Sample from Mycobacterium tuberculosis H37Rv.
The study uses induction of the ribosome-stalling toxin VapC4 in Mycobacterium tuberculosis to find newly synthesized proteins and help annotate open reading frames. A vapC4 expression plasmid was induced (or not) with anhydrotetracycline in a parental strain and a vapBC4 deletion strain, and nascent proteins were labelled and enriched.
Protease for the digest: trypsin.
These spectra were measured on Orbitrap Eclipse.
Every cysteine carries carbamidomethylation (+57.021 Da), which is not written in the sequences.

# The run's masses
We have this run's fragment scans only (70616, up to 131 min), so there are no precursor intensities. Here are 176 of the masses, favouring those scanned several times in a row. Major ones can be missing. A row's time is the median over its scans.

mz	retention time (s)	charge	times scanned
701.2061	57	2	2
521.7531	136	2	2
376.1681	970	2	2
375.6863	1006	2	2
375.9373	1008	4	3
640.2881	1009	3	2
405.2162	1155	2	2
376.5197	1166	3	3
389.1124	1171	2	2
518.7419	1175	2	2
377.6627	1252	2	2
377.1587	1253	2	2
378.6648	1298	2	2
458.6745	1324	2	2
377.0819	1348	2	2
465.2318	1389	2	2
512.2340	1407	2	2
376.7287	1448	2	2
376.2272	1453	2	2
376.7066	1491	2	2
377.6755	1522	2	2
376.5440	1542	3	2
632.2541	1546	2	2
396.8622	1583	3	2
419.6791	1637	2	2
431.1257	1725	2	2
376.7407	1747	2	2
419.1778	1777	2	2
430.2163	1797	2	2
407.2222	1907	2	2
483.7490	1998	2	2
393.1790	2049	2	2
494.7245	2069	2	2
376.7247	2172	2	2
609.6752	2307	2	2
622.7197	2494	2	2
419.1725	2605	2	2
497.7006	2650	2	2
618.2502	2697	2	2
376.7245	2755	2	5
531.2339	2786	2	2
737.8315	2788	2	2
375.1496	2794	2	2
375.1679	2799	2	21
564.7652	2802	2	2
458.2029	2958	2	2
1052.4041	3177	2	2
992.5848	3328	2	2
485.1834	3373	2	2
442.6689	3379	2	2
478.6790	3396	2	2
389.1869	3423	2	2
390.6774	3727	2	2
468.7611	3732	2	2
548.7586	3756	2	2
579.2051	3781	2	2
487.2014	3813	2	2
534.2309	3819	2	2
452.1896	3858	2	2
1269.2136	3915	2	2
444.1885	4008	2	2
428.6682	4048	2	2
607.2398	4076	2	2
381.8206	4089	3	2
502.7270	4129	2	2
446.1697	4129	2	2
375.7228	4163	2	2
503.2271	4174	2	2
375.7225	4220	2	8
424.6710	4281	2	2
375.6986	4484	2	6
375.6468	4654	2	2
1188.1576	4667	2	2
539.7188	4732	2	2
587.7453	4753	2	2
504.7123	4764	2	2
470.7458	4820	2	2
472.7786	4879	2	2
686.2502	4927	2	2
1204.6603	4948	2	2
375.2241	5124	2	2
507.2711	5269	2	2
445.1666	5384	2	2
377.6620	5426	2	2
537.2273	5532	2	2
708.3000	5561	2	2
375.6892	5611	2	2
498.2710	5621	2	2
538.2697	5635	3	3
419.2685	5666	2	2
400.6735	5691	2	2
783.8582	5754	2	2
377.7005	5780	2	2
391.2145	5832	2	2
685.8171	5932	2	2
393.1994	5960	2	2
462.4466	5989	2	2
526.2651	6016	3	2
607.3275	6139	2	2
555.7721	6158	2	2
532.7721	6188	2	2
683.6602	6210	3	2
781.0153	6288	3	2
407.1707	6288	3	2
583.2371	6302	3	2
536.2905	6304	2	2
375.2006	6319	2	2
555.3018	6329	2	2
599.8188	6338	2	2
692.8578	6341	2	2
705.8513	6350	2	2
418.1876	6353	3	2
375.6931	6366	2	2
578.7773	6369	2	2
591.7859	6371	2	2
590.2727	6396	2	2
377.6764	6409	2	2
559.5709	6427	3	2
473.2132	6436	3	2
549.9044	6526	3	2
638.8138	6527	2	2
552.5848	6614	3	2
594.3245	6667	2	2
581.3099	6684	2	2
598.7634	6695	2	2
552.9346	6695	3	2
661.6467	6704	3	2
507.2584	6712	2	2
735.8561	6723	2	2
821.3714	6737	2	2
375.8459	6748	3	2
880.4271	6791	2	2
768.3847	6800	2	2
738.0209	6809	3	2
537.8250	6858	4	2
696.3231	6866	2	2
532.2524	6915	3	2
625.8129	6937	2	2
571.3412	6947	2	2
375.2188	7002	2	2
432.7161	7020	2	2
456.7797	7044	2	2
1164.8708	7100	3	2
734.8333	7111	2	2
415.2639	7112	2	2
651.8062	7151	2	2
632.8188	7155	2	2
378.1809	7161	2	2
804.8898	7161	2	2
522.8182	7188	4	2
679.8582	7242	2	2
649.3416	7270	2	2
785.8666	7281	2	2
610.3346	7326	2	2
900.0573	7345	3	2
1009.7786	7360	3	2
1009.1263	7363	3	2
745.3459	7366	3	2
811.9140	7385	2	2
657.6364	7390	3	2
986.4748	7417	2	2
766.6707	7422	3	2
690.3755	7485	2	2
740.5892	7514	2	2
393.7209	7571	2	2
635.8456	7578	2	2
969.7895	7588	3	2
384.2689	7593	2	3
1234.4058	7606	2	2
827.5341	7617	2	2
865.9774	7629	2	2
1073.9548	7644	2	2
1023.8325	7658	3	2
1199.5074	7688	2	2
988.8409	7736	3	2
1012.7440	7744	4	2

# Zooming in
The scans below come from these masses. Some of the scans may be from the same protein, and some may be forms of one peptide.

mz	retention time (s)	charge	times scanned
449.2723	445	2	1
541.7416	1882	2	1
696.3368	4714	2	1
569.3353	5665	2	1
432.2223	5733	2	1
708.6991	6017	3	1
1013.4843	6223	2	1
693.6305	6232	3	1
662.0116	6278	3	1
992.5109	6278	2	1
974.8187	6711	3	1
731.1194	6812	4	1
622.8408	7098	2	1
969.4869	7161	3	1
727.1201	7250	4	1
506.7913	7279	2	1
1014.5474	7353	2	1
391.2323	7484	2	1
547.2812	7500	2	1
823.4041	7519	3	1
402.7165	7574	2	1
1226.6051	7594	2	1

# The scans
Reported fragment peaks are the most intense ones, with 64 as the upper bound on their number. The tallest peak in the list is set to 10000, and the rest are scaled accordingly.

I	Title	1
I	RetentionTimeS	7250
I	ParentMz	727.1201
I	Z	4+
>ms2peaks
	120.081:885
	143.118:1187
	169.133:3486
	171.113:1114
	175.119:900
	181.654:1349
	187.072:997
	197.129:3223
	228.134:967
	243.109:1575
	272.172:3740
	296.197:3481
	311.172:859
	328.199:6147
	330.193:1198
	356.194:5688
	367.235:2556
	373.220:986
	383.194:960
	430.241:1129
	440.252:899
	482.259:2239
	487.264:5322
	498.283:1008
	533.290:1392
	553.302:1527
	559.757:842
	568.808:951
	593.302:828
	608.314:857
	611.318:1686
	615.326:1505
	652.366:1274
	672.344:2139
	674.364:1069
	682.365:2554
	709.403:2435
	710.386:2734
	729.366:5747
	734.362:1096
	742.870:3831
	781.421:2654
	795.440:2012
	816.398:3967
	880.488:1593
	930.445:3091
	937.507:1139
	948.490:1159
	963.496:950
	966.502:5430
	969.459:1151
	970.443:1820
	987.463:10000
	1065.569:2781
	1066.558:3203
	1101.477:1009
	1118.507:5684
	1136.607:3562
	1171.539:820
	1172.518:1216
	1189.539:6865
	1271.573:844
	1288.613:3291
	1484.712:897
Ranked matches:
  GAGGLPSAAIGGGVAVGEPVVAMGNSGGQGGTPR - 99%
Protein: Serine protease, putative (MT0133, L7N4F0)
Fragment ions:
987.463  y11+
1189.539  y13+
328.199  a5+
729.366  y8+
356.194  b5+
1118.507  y12+
966.502  b13+
487.264  y5+
816.398  y9+
742.870  y16++
272.172  y2+
1136.607  b15+
169.133  internal PV-CO
296.197  internal PVV
1288.613  y14+
197.129  internal PV
930.445  y10+
1065.569  b14+
367.235  internal PVVA
672.344  y7+
795.440  b10+
970.443  y11-NH3+
611.318  b8+
243.109  b4+
615.326  y6+
1172.518  y13-NH3+
143.118  internal GL-CO
948.490  b13-H2O+
969.459  y11-H2O+
430.241  y4+
171.113  internal GL
734.362  y16-NH3++
1101.477  y12-NH3+
187.072  internal GE
373.220  y3+
228.134  internal GGL
383.194  internal VGEP
175.119  y1+
440.252  internal PSAAI
1271.573  y14-NH3+
559.757  y12++
593.302  b8-H2O+
1171.539  y13-H2O+

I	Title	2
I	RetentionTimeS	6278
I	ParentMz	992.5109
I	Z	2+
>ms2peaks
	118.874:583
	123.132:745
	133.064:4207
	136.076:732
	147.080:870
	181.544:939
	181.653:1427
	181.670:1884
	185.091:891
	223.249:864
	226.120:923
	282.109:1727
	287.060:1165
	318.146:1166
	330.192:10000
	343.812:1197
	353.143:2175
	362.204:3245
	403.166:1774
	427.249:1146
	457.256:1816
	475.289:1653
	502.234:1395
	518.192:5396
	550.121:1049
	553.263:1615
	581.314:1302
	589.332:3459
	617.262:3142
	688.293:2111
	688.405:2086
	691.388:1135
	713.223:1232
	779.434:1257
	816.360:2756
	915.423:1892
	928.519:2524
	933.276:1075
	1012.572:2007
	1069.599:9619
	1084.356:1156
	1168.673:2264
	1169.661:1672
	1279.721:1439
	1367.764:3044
Ranked matches:
  DPSAM[Oxidation]VAQVGPQVVNINTK - 99%
Protein: Serine protease, putative (MT0133, L7N4F0)
Fragment ions:
1069.599  y10+
518.192  b5+
589.332  y5+
362.204  y3+
617.262  b6+
1367.764  y13+
816.360  b8+
1168.673  y11+
353.143  b4-H2O+
688.293  b7+
688.405  y6+
1012.572  y9+
915.423  b9+
403.166  internal PSAM[Oxidation]
282.109  b3-H2O+
475.289  y4+
553.263  b6-CH4SO+
1279.721  y12-NH3+
502.234  internal PSAM[Oxidation]V
226.120  internal PQ
185.091  a2+

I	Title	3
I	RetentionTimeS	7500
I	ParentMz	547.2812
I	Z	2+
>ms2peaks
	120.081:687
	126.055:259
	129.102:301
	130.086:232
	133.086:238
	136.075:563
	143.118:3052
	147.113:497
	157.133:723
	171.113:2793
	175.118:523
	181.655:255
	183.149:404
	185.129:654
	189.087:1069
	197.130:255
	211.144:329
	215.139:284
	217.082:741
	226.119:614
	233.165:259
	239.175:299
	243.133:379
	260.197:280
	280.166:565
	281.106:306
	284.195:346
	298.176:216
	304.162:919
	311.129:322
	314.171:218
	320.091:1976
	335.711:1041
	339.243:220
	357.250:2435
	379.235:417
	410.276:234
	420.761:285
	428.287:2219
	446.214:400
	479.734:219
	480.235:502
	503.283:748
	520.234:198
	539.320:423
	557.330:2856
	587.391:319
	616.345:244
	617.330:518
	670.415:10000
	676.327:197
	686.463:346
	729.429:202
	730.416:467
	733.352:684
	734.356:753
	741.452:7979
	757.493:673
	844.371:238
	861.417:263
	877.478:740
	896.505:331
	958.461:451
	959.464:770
Ranked matches:
  SEFLNN[Deamidated]LQK - 60%
  SEFLNNLQ[Deamidated]K - 20%
Protein: Small ribosomal subunit protein bS1 (rpsA, P9WH43), if the peptide is right
Fragment ions for the first candidate:
189.087  a2+
503.283  y4+
217.082  b2+
877.478  y7+
120.081  imm(F)
617.330  y5+
147.113  y1+
730.416  y6+
129.102  y1-H2O+
130.086  y1-NH3+

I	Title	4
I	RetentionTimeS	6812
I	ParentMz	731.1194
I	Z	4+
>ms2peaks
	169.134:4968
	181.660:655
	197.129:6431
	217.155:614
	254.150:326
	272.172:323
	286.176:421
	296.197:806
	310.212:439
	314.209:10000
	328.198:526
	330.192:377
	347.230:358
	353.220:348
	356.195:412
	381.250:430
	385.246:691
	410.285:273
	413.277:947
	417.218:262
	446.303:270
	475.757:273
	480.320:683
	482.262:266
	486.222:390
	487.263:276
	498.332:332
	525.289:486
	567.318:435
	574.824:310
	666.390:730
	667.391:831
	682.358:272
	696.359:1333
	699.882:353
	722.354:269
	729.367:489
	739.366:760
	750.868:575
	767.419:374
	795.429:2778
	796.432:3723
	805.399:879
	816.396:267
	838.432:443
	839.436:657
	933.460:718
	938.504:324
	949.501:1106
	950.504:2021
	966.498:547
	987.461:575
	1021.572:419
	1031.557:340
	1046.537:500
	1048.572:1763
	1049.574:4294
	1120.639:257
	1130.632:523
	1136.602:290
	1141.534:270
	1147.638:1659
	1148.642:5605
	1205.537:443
Against scan 1, the neutral mass is about 16.00 Da heavier. The peaks in common include that scan's b10+, b13+, b15+, y2+, y5+, y8+, y9+ and y11+. Moved by the same mass, divided by the ion's charge: that scan's y13+ to 1205.537, y16++ to 750.868.
Ranked matches:
  GAGGLPSAAIGGGVAVGEPVVAM[Oxidation]GNSGGQGGTPR - 90%
Protein: Serine protease, putative (MT0133, L7N4F0)
Fragment ions:
795.429  b10+
750.868  y16++
987.461  y11+
966.498  b13+
328.198  a5+
729.367  y8+
1205.537  y13+
356.195  b5+
938.504  a13+
272.172  y2+
1136.602  b15+
487.263  y5+
682.358  b9+
1141.534  y13-CH4SO+
816.396  y9+
Probably co-isolated: VPIVAGEEPGVVPVV [z=2] - b2+ 197.129, y2+ 217.155, b3+ 310.212, y3+ 314.209, y4+ 413.277, b5+ 480.320, b10+ 949.501, b11+ 1048.572, b12+ 1147.638

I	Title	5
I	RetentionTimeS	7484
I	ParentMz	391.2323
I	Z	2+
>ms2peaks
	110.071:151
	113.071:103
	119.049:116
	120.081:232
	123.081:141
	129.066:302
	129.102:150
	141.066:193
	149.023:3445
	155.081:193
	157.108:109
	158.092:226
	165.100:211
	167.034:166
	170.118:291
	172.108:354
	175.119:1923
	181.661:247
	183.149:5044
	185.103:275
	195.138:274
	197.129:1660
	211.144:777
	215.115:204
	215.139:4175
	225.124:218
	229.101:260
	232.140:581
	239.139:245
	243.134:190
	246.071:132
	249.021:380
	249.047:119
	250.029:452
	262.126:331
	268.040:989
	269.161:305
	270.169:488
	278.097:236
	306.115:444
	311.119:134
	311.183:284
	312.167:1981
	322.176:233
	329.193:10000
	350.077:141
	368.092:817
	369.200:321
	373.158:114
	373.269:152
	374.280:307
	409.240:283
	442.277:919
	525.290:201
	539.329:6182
Ranked matches:
  ELPIPGR - 99%
Protein: Glutamate synthase [NADPH] small chain (gltD, P9WN19)
Fragment ions:
329.193  y3+
539.329  y5+
183.149  internal LP-CO
215.139  a2+
312.167  y3-NH3+
175.119  y1+
442.277  y4+
211.144  internal LP
232.140  y2+
270.169  y5++
311.183  y3-H2O+
322.176  b3-H2O+
158.092  y1-NH3+
225.124  b2-H2O+
215.115  y2-NH3+
155.081  internal PG
243.134  b2+
157.108  y1-H2O+

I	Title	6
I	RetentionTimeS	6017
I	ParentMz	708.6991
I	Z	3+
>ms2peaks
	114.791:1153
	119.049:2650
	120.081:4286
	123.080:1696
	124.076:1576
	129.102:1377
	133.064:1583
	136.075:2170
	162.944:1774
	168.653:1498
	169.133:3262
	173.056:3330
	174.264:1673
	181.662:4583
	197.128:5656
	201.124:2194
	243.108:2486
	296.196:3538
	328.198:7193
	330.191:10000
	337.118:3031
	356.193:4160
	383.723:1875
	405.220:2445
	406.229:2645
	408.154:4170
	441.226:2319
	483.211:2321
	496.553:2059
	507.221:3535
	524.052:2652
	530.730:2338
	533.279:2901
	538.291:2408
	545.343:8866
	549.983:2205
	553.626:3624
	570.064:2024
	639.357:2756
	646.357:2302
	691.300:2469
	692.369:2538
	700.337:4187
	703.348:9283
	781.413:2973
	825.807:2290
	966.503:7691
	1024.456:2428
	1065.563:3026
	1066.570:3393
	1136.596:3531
Relative to scan 4, this peptide measures about 797.37 Da lighter. Recurring here: scan 4's b5+, b13+ and b15+. Shifted by that mass: that scan's y13+ to 408.154 (y4+ here).
Ranked matches:
  GAGGLPSAAIGGGVAVGEPVVAM[Oxidation]GN - 90%
Protein: Serine protease, putative (MT0133, L7N4F0)
Fragment ions:
703.348  y7+
966.503  b13+
328.198  a5+
408.154  y4+
356.193  b5+
296.196  internal PVV
507.221  y5+
1136.596  b15+
1066.570  b14+ isotope
173.056  y2-NH3+
337.118  y3+
1065.563  b14+
243.108  b4+

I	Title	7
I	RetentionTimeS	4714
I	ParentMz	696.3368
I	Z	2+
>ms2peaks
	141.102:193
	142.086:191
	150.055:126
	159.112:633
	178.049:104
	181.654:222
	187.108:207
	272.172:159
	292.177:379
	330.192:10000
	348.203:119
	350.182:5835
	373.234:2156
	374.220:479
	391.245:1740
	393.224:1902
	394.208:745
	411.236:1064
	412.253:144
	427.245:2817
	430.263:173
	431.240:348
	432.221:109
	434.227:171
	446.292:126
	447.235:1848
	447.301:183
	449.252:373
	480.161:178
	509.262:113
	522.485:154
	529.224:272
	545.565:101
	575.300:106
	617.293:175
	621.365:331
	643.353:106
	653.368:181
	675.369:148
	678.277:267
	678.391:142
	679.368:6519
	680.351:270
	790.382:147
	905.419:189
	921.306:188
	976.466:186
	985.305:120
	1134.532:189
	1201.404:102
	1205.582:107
Ranked matches:
  SVAGTADDAAVEGTK - 90%
Protein: D-alanyl-D-alanine carboxypeptidase DacB1 (dacB1, O53380)
Fragment ions:
159.112  a2+
187.108  b2+
1134.532  y12+
905.419  y9+
976.466  y10+
434.227  y4+
675.369  y7+
790.382  y8+
1205.582  y13+

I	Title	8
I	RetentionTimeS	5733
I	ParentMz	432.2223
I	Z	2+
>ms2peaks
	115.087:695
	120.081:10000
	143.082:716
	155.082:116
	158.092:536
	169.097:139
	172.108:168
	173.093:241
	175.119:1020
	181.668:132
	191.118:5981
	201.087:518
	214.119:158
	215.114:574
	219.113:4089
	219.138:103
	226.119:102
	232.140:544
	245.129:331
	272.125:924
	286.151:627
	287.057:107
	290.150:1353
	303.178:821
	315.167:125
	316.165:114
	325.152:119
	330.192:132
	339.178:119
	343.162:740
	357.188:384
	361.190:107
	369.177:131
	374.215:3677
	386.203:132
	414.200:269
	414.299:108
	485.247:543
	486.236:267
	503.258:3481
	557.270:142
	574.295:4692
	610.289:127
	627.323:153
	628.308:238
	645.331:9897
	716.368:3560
Ranked matches:
  FAAAEAAGR - 99%
Protein: Small ribosomal subunit protein bS1 (rpsA, P9WH43)
Fragment ions:
120.081  imm(F)
645.331  y7+
191.118  a2+
574.295  y6+
219.113  b2+
374.215  y4+
716.368  y8+
503.258  y5+
290.150  b3+
175.119  y1+
272.125  internal AAE
303.178  y3+
343.162  internal AAAE
143.082  internal AA
115.087  internal AA-CO
286.151  y3-NH3+
215.114  y2-NH3+
232.140  y2+
485.247  y5-H2O+
158.092  y1-NH3+
201.087  internal AE
357.188  y4-NH3+
486.236  y5-NH3+
173.093  internal AE-CO
628.308  y7-NH3+
214.119  internal AAA
627.323  y7-H2O+
557.270  y6-NH3+
361.190  b4+

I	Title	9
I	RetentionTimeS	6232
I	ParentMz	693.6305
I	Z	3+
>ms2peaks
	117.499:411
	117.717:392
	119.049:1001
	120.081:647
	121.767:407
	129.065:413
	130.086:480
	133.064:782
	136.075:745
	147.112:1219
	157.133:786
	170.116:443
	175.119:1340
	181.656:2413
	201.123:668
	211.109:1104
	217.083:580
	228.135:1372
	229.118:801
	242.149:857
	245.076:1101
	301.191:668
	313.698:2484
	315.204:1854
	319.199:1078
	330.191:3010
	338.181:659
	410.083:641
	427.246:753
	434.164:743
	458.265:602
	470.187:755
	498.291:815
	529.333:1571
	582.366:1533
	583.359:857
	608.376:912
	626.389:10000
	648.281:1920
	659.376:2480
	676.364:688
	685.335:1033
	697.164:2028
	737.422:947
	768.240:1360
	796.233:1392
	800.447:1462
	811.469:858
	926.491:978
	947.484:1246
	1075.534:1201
Ranked matches:
  VQEGDDVLDEDGQPPITAK + an iron(III) ion in place of three protons (+52.911 Da) (site open) - 90%
Protein: Glutamate synthase [NADPH] small chain (gltD, P9WN19)
Fragment ions:
626.389  y6+
313.698  y6++
697.164  b6+
529.333  y5+
796.233  b7+
228.135  b2+
768.240  a7+
147.112  y1+
211.109  b2-NH3+
245.076  internal DE
319.199  y3+
926.491  y9+
737.422  y7-NH3+
608.376  y6-H2O+
811.469  y8+
229.118  internal LD
201.123  y2-NH3+
301.191  y3-H2O+
410.083  b3+
217.083  internal DE-CO
130.086  y1-NH3+

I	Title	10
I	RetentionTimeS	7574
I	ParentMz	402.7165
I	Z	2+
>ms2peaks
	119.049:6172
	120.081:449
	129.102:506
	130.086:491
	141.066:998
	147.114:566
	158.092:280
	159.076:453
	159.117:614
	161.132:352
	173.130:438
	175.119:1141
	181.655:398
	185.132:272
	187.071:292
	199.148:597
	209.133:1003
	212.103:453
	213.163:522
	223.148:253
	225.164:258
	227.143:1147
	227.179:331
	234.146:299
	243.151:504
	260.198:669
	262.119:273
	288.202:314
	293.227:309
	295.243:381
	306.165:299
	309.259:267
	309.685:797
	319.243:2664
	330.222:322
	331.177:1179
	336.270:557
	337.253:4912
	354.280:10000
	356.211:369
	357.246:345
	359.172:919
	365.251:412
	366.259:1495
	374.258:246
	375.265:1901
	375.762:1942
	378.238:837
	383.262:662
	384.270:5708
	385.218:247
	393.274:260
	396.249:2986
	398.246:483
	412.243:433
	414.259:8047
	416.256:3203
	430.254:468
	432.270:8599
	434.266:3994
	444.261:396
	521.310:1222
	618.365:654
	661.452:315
Ranked matches:
  ADPGGFLK - 90%
Protein: Glutamate synthase [NADPH] small chain (gltD, P9WN19)
Fragment ions:
521.310  y5+
309.685  y6++
260.198  y2+
618.365  y6+
147.114  y1+
129.102  y1-H2O+
130.086  y1-NH3+
159.076  a2+
120.081  imm(F)
187.071  b2+

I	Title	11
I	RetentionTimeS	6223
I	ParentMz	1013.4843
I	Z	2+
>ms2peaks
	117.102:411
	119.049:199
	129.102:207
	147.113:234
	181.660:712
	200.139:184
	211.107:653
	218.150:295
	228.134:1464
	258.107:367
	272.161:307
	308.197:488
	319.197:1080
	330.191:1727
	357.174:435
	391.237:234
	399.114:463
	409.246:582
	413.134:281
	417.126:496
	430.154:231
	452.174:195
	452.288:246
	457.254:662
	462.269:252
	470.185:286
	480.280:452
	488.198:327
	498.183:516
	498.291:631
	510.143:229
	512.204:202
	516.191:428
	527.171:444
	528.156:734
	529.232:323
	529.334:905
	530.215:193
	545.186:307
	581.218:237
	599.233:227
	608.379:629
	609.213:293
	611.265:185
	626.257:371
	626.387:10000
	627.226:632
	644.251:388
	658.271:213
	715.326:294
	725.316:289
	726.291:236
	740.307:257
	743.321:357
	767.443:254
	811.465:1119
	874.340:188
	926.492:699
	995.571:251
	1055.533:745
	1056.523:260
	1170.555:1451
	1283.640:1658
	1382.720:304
Against scan 9, the neutral mass is about 52.92 Da lighter. Recurring here: that scan's b2+, y1+, y3+, y5+, y6+, y8+ and y9+. Moved by the same mass: scan 9's b3+ to 357.174, b6+ to 644.251, b7+ to 743.321.
Ranked matches:
  VQEGDDVLDEDGQPPITAK - 99%
Protein: Glutamate synthase [NADPH] small chain (gltD, P9WN19)
Fragment ions:
626.387  y6+
1283.640  y12+
228.134  b2+
1170.555  y11+
811.465  y8+
319.197  y3+
529.334  y5+
1055.533  y10+
926.492  y9+
211.107  b2-NH3+
627.226  b6-NH3+
608.379  y6-H2O+
409.246  internal PPIT
417.126  internal EGDD
308.197  internal PPI
480.280  internal PPITA
357.174  b3+
644.251  b6+
258.107  internal QE
743.321  b7+
1382.720  y13+
218.150  y2+
715.326  a7+
725.316  b7-H2O+
726.291  b7-NH3+
147.113  y1+
430.154  internal QEGD
129.102  y1-H2O+
200.139  a2+

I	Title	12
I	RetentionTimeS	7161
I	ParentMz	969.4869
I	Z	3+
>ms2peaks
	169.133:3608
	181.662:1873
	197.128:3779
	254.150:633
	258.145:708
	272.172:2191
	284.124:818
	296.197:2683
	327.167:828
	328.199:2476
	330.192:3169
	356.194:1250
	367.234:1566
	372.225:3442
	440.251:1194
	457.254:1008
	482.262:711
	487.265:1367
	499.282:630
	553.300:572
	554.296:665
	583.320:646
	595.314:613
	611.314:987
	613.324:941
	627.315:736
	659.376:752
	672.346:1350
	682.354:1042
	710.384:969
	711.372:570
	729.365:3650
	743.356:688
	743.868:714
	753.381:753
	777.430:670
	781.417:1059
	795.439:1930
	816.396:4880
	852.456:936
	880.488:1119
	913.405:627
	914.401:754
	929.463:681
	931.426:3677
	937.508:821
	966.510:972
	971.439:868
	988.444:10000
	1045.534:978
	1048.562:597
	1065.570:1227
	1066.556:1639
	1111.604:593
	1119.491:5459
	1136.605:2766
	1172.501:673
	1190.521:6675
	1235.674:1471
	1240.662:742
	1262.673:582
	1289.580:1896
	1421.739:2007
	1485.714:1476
Compared with scan 1, the neutral mass is about 0.99 Da heavier. Recurring here: scan 1's b13+, b14+, b15+, y2+, y5+, y7+, y8+ and y9+. Shifted by that mass: that scan's y10+ to 931.426, y11+ to 988.444, y12+ to 1119.491, y13+ to 1190.521, y14+ to 1289.580.
Ranked matches:
  GAGGLPSAAIGGGVAVGEPVVAMGN[Deamidated]SGGQGGTPR - 99%
Protein: Serine protease, putative (MT0133, L7N4F0)
Fragment ions:
988.444  y11+
1190.521  y13+
1119.491  y12+
816.396  y9+
197.128  internal PV
931.426  y10+
729.365  y8+
169.133  internal PV-CO
1136.605  b15+
296.197  internal PVV
328.199  a5+
272.172  y2+
1421.739  b18+
795.439  b10+
1289.580  y14+
367.234  internal PVVA
1485.714  y16+
1235.674  b16+
487.265  y5+
672.346  y7+
356.194  b5+
1065.570  b14+
440.251  internal PSAAI
682.354  b9+
611.314  b8+
966.510  b13+
852.456  b11+
327.167  internal PSAA
284.124  internal GEP
914.401  y10-NH3+
743.356  y16++
1172.501  y13-H2O+
777.430  b10-H2O+
583.320  a8+
913.405  y10-H2O+

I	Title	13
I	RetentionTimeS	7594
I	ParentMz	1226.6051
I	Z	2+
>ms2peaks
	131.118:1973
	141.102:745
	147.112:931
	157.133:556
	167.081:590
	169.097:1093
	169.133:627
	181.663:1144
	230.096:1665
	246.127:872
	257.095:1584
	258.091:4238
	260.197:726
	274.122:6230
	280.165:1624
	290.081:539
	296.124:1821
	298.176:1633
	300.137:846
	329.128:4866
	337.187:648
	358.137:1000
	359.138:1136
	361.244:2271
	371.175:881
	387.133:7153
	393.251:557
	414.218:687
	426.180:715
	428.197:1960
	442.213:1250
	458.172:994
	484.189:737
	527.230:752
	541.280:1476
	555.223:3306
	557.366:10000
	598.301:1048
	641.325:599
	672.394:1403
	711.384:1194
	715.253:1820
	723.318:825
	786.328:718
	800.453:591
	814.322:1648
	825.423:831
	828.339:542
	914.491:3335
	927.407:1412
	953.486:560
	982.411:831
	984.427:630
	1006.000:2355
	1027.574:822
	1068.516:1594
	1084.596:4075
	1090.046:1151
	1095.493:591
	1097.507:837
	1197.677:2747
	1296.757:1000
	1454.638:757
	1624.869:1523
Ranked matches:
  LCPAPCEPACVLGINQDPVTIK - 99%
Protein: Glutamate synthase [NADPH] small chain (gltD, P9WN19)
Fragment ions:
557.366  y5+
387.133  internal PCE
274.122  b2+
329.128  internal CPA
258.091  internal CP
1084.596  y10+
914.491  y8+
555.223  internal PAPCE
1197.677  y11+
1006.000  y18++
361.244  y3+
428.197  internal PACV
715.253  internal PCEPAC
230.096  internal CP-CO
298.176  internal PVT
280.165  internal PVT-H2O
1624.869  y15+
541.280  internal PACVL
672.394  y6+
442.213  b4+
1090.046  y20++
169.097  internal PA
598.301  internal PACVLG
1296.757  y12+
358.137  internal NQD
458.172  internal APCE
147.112  y1+
371.175  b3+
246.127  a2+
1027.574  y9+
141.102  internal PA-CO
484.189  internal PCEP
260.197  y2+
426.180  internal CPAP
414.218  a4+
800.453  y7+
828.339  b7+
290.081  internal CE

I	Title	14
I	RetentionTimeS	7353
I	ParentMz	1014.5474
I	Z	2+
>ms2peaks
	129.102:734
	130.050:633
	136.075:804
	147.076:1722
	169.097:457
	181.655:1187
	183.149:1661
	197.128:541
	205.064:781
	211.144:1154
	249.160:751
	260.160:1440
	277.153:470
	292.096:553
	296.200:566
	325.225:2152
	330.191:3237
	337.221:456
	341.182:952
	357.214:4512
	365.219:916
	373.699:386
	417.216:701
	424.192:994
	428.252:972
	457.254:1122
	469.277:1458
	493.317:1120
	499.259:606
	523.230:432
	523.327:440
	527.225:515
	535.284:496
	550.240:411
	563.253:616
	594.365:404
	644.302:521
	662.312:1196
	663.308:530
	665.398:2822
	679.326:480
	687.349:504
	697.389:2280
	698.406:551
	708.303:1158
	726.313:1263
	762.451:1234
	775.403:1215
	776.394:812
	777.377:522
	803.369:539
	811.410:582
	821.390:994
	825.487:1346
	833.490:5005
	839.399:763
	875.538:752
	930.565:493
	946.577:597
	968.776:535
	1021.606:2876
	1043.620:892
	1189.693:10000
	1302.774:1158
Ranked matches:
  YLM[Oxidation]GSSALPAPVKPTAAPLQ - 99%
Protein: Glutamate synthase [NADPH] small chain (gltD, P9WN19)
Fragment ions:
1189.693  y12+
357.214  y3+
1021.606  y10+
697.389  y7+
325.225  internal PVK
147.076  y1+
183.149  internal LP-CO
260.160  y2+
825.487  y8+
726.313  b7+
775.403  b8-CH4SO+
662.312  b7-CH4SO+
708.303  b7-H2O+
1302.774  y13+
211.144  internal LP
493.317  internal PAPVK
424.192  b3+
821.390  b8-H2O+
428.252  y4+
341.182  internal PTAA
365.219  internal PAPV
136.075  imm(Y)
205.064  internal M[Oxidation]G
839.399  b8+
249.160  a2+
417.216  b4-CH4SO+
130.050  y1-NH3+
292.096  internal M[Oxidation]GS
197.128  internal PV
277.153  b2+
169.097  internal PA
523.327  internal PVKPT
550.240  b5-H2O+
594.365  internal PVKPTA

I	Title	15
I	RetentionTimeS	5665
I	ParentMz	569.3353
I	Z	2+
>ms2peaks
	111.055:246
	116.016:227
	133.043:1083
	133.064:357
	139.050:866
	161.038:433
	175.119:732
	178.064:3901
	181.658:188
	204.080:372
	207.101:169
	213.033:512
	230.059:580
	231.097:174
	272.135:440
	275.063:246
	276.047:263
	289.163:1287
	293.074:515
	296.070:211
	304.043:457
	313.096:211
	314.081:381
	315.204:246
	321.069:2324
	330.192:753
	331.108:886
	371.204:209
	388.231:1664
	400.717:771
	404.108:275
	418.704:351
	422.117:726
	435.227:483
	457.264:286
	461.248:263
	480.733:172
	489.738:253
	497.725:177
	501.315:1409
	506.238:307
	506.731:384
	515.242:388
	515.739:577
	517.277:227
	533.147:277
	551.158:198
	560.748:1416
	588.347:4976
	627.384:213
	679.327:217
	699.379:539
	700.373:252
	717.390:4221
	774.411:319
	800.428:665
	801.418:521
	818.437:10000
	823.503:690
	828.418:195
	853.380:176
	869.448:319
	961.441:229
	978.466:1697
Ranked matches:
  VSQPVAVAAPAK - 90%
Protein: Serine/threonine-protein kinase PknF (pknF, P9WI75)
Fragment ions:
823.503  y9+
315.204  y3+
627.384  y7+
Probably co-isolated: CCTESLVNR [z=2] - y1+ 175.119, y2+ 289.163, b2+ 321.069, y3+ 388.231, b3+ 422.117, y4+ 501.315, b4+ 551.158, y5+ 588.347, y6+ 717.390, y7+ 818.437, y8+ 978.466

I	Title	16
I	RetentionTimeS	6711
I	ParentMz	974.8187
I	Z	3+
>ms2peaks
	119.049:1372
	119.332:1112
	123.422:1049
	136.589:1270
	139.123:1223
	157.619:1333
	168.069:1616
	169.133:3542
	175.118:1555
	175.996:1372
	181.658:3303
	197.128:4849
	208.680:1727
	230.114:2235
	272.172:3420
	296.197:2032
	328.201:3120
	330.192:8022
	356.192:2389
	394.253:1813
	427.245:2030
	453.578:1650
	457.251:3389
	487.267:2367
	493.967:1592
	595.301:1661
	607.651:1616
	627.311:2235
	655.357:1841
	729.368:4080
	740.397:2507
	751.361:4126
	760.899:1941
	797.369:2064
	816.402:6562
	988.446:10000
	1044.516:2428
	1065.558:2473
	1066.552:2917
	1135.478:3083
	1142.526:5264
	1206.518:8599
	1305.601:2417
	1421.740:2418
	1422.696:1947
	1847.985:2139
Compared with scan 4, this peptide measures about 0.99 Da heavier. Shared peaks include that scan's b5+, y2+, y5+, y8+ and y9+. Moved by the same mass, divided by the ion's charge: scan 4's y11+ to 988.446, y13+ to 1206.518, y16++ to 751.361.
Ranked matches:
  GAGGLPSAAIGGGVAVGEPVVAM[Oxidation]GN[Deamidated]SGGQGGTPR - 90%
Protein: Serine protease, putative (MT0133, L7N4F0)
Fragment ions:
988.446  y11+
1206.518  y13+
816.402  y9+
1142.526  y13-CH4SO+
197.128  internal PV
751.361  y16++
729.368  y8+
169.133  internal PV-CO
272.172  y2+
328.201  a5+
1135.478  y12+
1065.558  b14+
1421.740  b18+
1305.601  y14+
356.192  b5+
487.267  y5+
230.114  internal SAA
296.197  internal PVV
175.118  y1+
136.589  y2++

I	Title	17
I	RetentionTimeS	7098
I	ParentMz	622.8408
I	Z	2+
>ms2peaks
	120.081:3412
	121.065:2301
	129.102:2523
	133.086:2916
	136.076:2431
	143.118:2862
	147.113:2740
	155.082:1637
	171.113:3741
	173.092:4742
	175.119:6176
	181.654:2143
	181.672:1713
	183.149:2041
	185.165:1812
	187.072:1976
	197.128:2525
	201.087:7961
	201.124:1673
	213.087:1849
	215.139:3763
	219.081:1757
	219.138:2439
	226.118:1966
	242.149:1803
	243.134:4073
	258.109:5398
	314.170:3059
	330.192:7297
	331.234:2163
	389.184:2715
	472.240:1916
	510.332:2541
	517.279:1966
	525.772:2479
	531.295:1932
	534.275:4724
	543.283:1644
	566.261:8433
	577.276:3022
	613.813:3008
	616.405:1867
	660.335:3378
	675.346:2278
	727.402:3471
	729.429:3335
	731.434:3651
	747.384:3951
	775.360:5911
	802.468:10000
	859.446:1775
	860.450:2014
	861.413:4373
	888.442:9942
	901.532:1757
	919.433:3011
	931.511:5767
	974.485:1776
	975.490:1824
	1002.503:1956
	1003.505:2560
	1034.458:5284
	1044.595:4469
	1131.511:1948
Ranked matches:
  AELEADTAIAIK - 99%
Protein: Possible integral membrane protein (Rv1779c, O53930)
Fragment ions:
802.468  y8+
201.087  b2+
931.511  y9+
173.092  a2+
1044.595  y10+
731.434  y7+
314.170  b3+
147.113  y1+
129.102  y1-H2O+
331.234  y3+
616.405  y6+

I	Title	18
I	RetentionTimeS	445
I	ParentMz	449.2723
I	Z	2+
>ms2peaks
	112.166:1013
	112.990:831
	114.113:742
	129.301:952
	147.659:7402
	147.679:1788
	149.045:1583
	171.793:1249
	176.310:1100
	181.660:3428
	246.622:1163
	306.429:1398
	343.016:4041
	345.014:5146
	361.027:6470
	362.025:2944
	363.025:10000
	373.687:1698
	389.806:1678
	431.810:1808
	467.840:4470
Ranked matches: unidentified

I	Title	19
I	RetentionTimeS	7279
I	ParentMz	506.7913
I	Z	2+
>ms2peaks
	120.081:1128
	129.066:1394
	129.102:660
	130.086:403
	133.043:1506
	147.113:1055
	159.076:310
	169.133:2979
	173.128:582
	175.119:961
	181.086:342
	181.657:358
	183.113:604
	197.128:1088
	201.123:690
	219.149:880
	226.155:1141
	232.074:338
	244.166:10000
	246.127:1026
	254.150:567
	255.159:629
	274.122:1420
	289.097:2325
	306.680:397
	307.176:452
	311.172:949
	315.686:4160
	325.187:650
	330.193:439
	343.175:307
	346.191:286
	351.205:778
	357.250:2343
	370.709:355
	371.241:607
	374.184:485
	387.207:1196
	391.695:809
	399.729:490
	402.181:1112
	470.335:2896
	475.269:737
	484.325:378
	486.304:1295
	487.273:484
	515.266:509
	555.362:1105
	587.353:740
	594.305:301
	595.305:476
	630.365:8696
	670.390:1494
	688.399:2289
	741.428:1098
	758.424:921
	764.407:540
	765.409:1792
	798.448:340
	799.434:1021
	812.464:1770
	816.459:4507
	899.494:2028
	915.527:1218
Ranked matches:
  ISAADALPVR - 99%
Protein: D-alanyl-D-alanine carboxypeptidase DacB1 (dacB1, O53380)
Fragment ions:
244.166  a3+
899.494  y9+
812.464  y8+
670.390  y6+
555.362  y5+
741.428  y7+
175.119  y1+
201.123  b2+
325.187  b4-H2O+
371.241  y3+
183.113  b2-H2O+
173.128  a2+
254.150  b3-H2O+
484.325  y4+

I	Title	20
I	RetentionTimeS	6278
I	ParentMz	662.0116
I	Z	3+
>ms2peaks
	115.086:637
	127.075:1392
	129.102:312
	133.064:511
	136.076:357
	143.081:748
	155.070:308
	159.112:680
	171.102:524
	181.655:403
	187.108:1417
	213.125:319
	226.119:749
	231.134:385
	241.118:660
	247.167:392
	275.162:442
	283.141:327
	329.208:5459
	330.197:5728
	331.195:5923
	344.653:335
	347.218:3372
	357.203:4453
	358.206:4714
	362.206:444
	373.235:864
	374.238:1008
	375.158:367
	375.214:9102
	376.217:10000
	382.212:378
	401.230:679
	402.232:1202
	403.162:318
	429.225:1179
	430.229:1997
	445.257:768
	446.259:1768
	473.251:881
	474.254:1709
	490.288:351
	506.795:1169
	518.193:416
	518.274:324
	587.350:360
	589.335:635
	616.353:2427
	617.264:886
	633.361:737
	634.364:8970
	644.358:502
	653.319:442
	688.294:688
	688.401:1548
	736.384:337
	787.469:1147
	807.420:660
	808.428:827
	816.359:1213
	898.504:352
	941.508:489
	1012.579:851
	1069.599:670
Same neutral mass as scan 2, at another charge and at about the same time. Recurring here: scan 2's b6+, b7+, b8+, y3+, y5+, y6+, y9+ and y10+.
Ranked matches:
  DPSAM[Oxidation]VAQVGPQVVNINTK - 90%
Protein: Serine protease, putative (MT0133, L7N4F0)
Fragment ions:
688.401  y6+
816.359  b8+
506.795  y9++
787.469  y7+
617.264  b6+
1012.579  y9+
688.294  b7+
1069.599  y10+
589.335  y5+
362.206  y3+
518.193  b5+
231.134  y2-NH3+
898.504  y8-NH3+
129.102  y1-H2O+

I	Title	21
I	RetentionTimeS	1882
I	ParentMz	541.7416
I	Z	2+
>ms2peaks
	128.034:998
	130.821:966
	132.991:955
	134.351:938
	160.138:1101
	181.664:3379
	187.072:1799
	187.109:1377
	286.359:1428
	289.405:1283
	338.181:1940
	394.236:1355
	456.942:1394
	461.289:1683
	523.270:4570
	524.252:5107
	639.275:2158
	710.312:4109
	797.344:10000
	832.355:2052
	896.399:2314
Ranked matches:
  ADVSADGEYR - 99%
Protein: Serine/threonine-protein kinase PknF (pknF, P9WI75)
Fragment ions:
797.344  y7+
524.252  y4+
710.312  y6+
896.399  y8+
639.275  y5+
338.181  y2+
187.072  b2+
187.109  internal VS

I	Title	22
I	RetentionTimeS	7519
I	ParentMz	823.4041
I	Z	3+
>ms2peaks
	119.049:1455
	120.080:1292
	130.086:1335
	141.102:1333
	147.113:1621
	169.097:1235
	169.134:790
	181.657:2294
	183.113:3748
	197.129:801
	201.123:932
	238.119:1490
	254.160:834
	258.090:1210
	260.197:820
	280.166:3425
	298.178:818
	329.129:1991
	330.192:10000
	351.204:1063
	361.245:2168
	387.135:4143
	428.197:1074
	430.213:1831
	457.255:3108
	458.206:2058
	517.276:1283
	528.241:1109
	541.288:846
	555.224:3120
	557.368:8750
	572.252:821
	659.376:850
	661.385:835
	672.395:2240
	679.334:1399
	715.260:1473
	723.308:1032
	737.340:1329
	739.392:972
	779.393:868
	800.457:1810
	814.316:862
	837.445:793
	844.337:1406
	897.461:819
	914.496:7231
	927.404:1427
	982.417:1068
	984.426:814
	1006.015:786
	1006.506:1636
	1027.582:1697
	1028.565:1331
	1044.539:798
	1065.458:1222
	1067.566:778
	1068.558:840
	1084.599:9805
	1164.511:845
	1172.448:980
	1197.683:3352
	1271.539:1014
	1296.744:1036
Relative to scan 13, the neutral mass is about 15.99 Da heavier. Shared peaks include that scan's y6+, y7+, y8+, y9+, y10+, y11+, y12+ and y18++. Moved by the same mass: scan 13's b4+ to 458.206, b7+ to 844.337.
Ranked matches:
  LCP[Oxidation]APCEPACVLGINQDPVTIK - 70%
Protein: Glutamate synthase [NADPH] small chain (gltD, P9WN19), if the peptide is right
Fragment ions:
1084.599  y10+
557.368  y5+
914.496  y8+
387.135  internal PCE
183.113  internal VT-H2O
280.166  internal PVT-H2O
1197.683  y11+
555.224  internal PCEPA
672.395  y6+
361.245  y3+
458.206  b4+
329.129  internal APC
430.213  a4+
800.457  y7+
1027.582  y9+
147.113  y1+
715.260  internal PCEPAC
844.337  b7+
130.086  y1-NH3+
141.102  internal AP-CO
169.097  internal AP
258.090  internal PC
428.197  internal PACV
1296.744  y12+
1271.539  b11+
1172.448  b10+
201.123  internal VT
260.197  y2+
897.461  y8-NH3+
298.178  internal PVT
197.129  internal PV
169.134  internal PV-CO
1006.015  y18++
1067.566  y10-NH3+

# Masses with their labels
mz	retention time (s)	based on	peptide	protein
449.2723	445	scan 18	unlabelled	-
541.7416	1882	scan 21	ADVSADGEYR	pknF
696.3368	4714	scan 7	SVAGTADDAAVEGTK	dacB1
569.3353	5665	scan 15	VSQPVAVAAPAK	pknF
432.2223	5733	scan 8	FAAAEAAGR	rpsA
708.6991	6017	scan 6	GAGGLPSAAIGGGVAVGEPVVAM[Oxidation]GN	Serine protease, putative (L7N4F0)
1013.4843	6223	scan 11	VQEGDDVLDEDGQPPITAK	gltD
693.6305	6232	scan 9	VQEGDDVLDEDGQPPITAK + an iron(III) ion in place of three protons (+52.911 Da) (site open)	gltD
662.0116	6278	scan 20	DPSAM[Oxidation]VAQVGPQVVNINTK	Serine protease, putative (L7N4F0)
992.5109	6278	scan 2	DPSAM[Oxidation]VAQVGPQVVNINTK	Serine protease, putative (L7N4F0)
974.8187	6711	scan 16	GAGGLPSAAIGGGVAVGEPVVAM[Oxidation]GN[Deamidated]SGGQGGTPR	Serine protease, putative (L7N4F0)
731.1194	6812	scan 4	GAGGLPSAAIGGGVAVGEPVVAM[Oxidation]GNSGGQGGTPR	Serine protease, putative (L7N4F0)
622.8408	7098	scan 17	AELEADTAIAIK	Possible integral membrane protein (O53930)
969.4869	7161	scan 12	GAGGLPSAAIGGGVAVGEPVVAMGN[Deamidated]SGGQGGTPR	Serine protease, putative (L7N4F0)
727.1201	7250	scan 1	GAGGLPSAAIGGGVAVGEPVVAMGNSGGQGGTPR	Serine protease, putative (L7N4F0)
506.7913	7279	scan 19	ISAADALPVR	dacB1
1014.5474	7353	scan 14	YLM[Oxidation]GSSALPAPVKPTAAPLQ	gltD
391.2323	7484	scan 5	ELPIPGR	gltD
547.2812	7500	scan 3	SEFLNN[Deamidated]LQK (uncertain)	rpsA, if the peptide is right
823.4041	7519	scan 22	LCP[Oxidation]APCEPACVLGINQDPVTIK (uncertain)	gltD, if the peptide is right
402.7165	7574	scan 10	ADPGGFLK	gltD
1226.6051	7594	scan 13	LCPAPCEPACVLGINQDPVTIK	gltD

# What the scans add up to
- Scans 1, 2, 4, 6, 12, 16 and 20: 3 peptides of Serine protease, putative (MT0133, L7N4F0). These scans cover residues 51-69 and 134-167 of its 355 residues.
- Scans 5, 9, 10, 11, 13 and 14: 5 peptides of Glutamate synthase [NADPH] small chain (gltD, P9WN19). These scans cover residues 2-9, 97-118, 244-250, 268-286 and 469-488 of its 488 residues. Scan 22 may belong here too.
- Scans 7 and 19: 2 peptides of D-alanyl-D-alanine carboxypeptidase DacB1 (dacB1, O53380). These scans cover residues 140-154 and 369-378 of its 405 residues.
- Scans 15 and 21: 2 peptides of Serine/threonine-protein kinase PknF (pknF, P9WI75). These scans cover residues 45-54 and 289-300 of its 476 residues.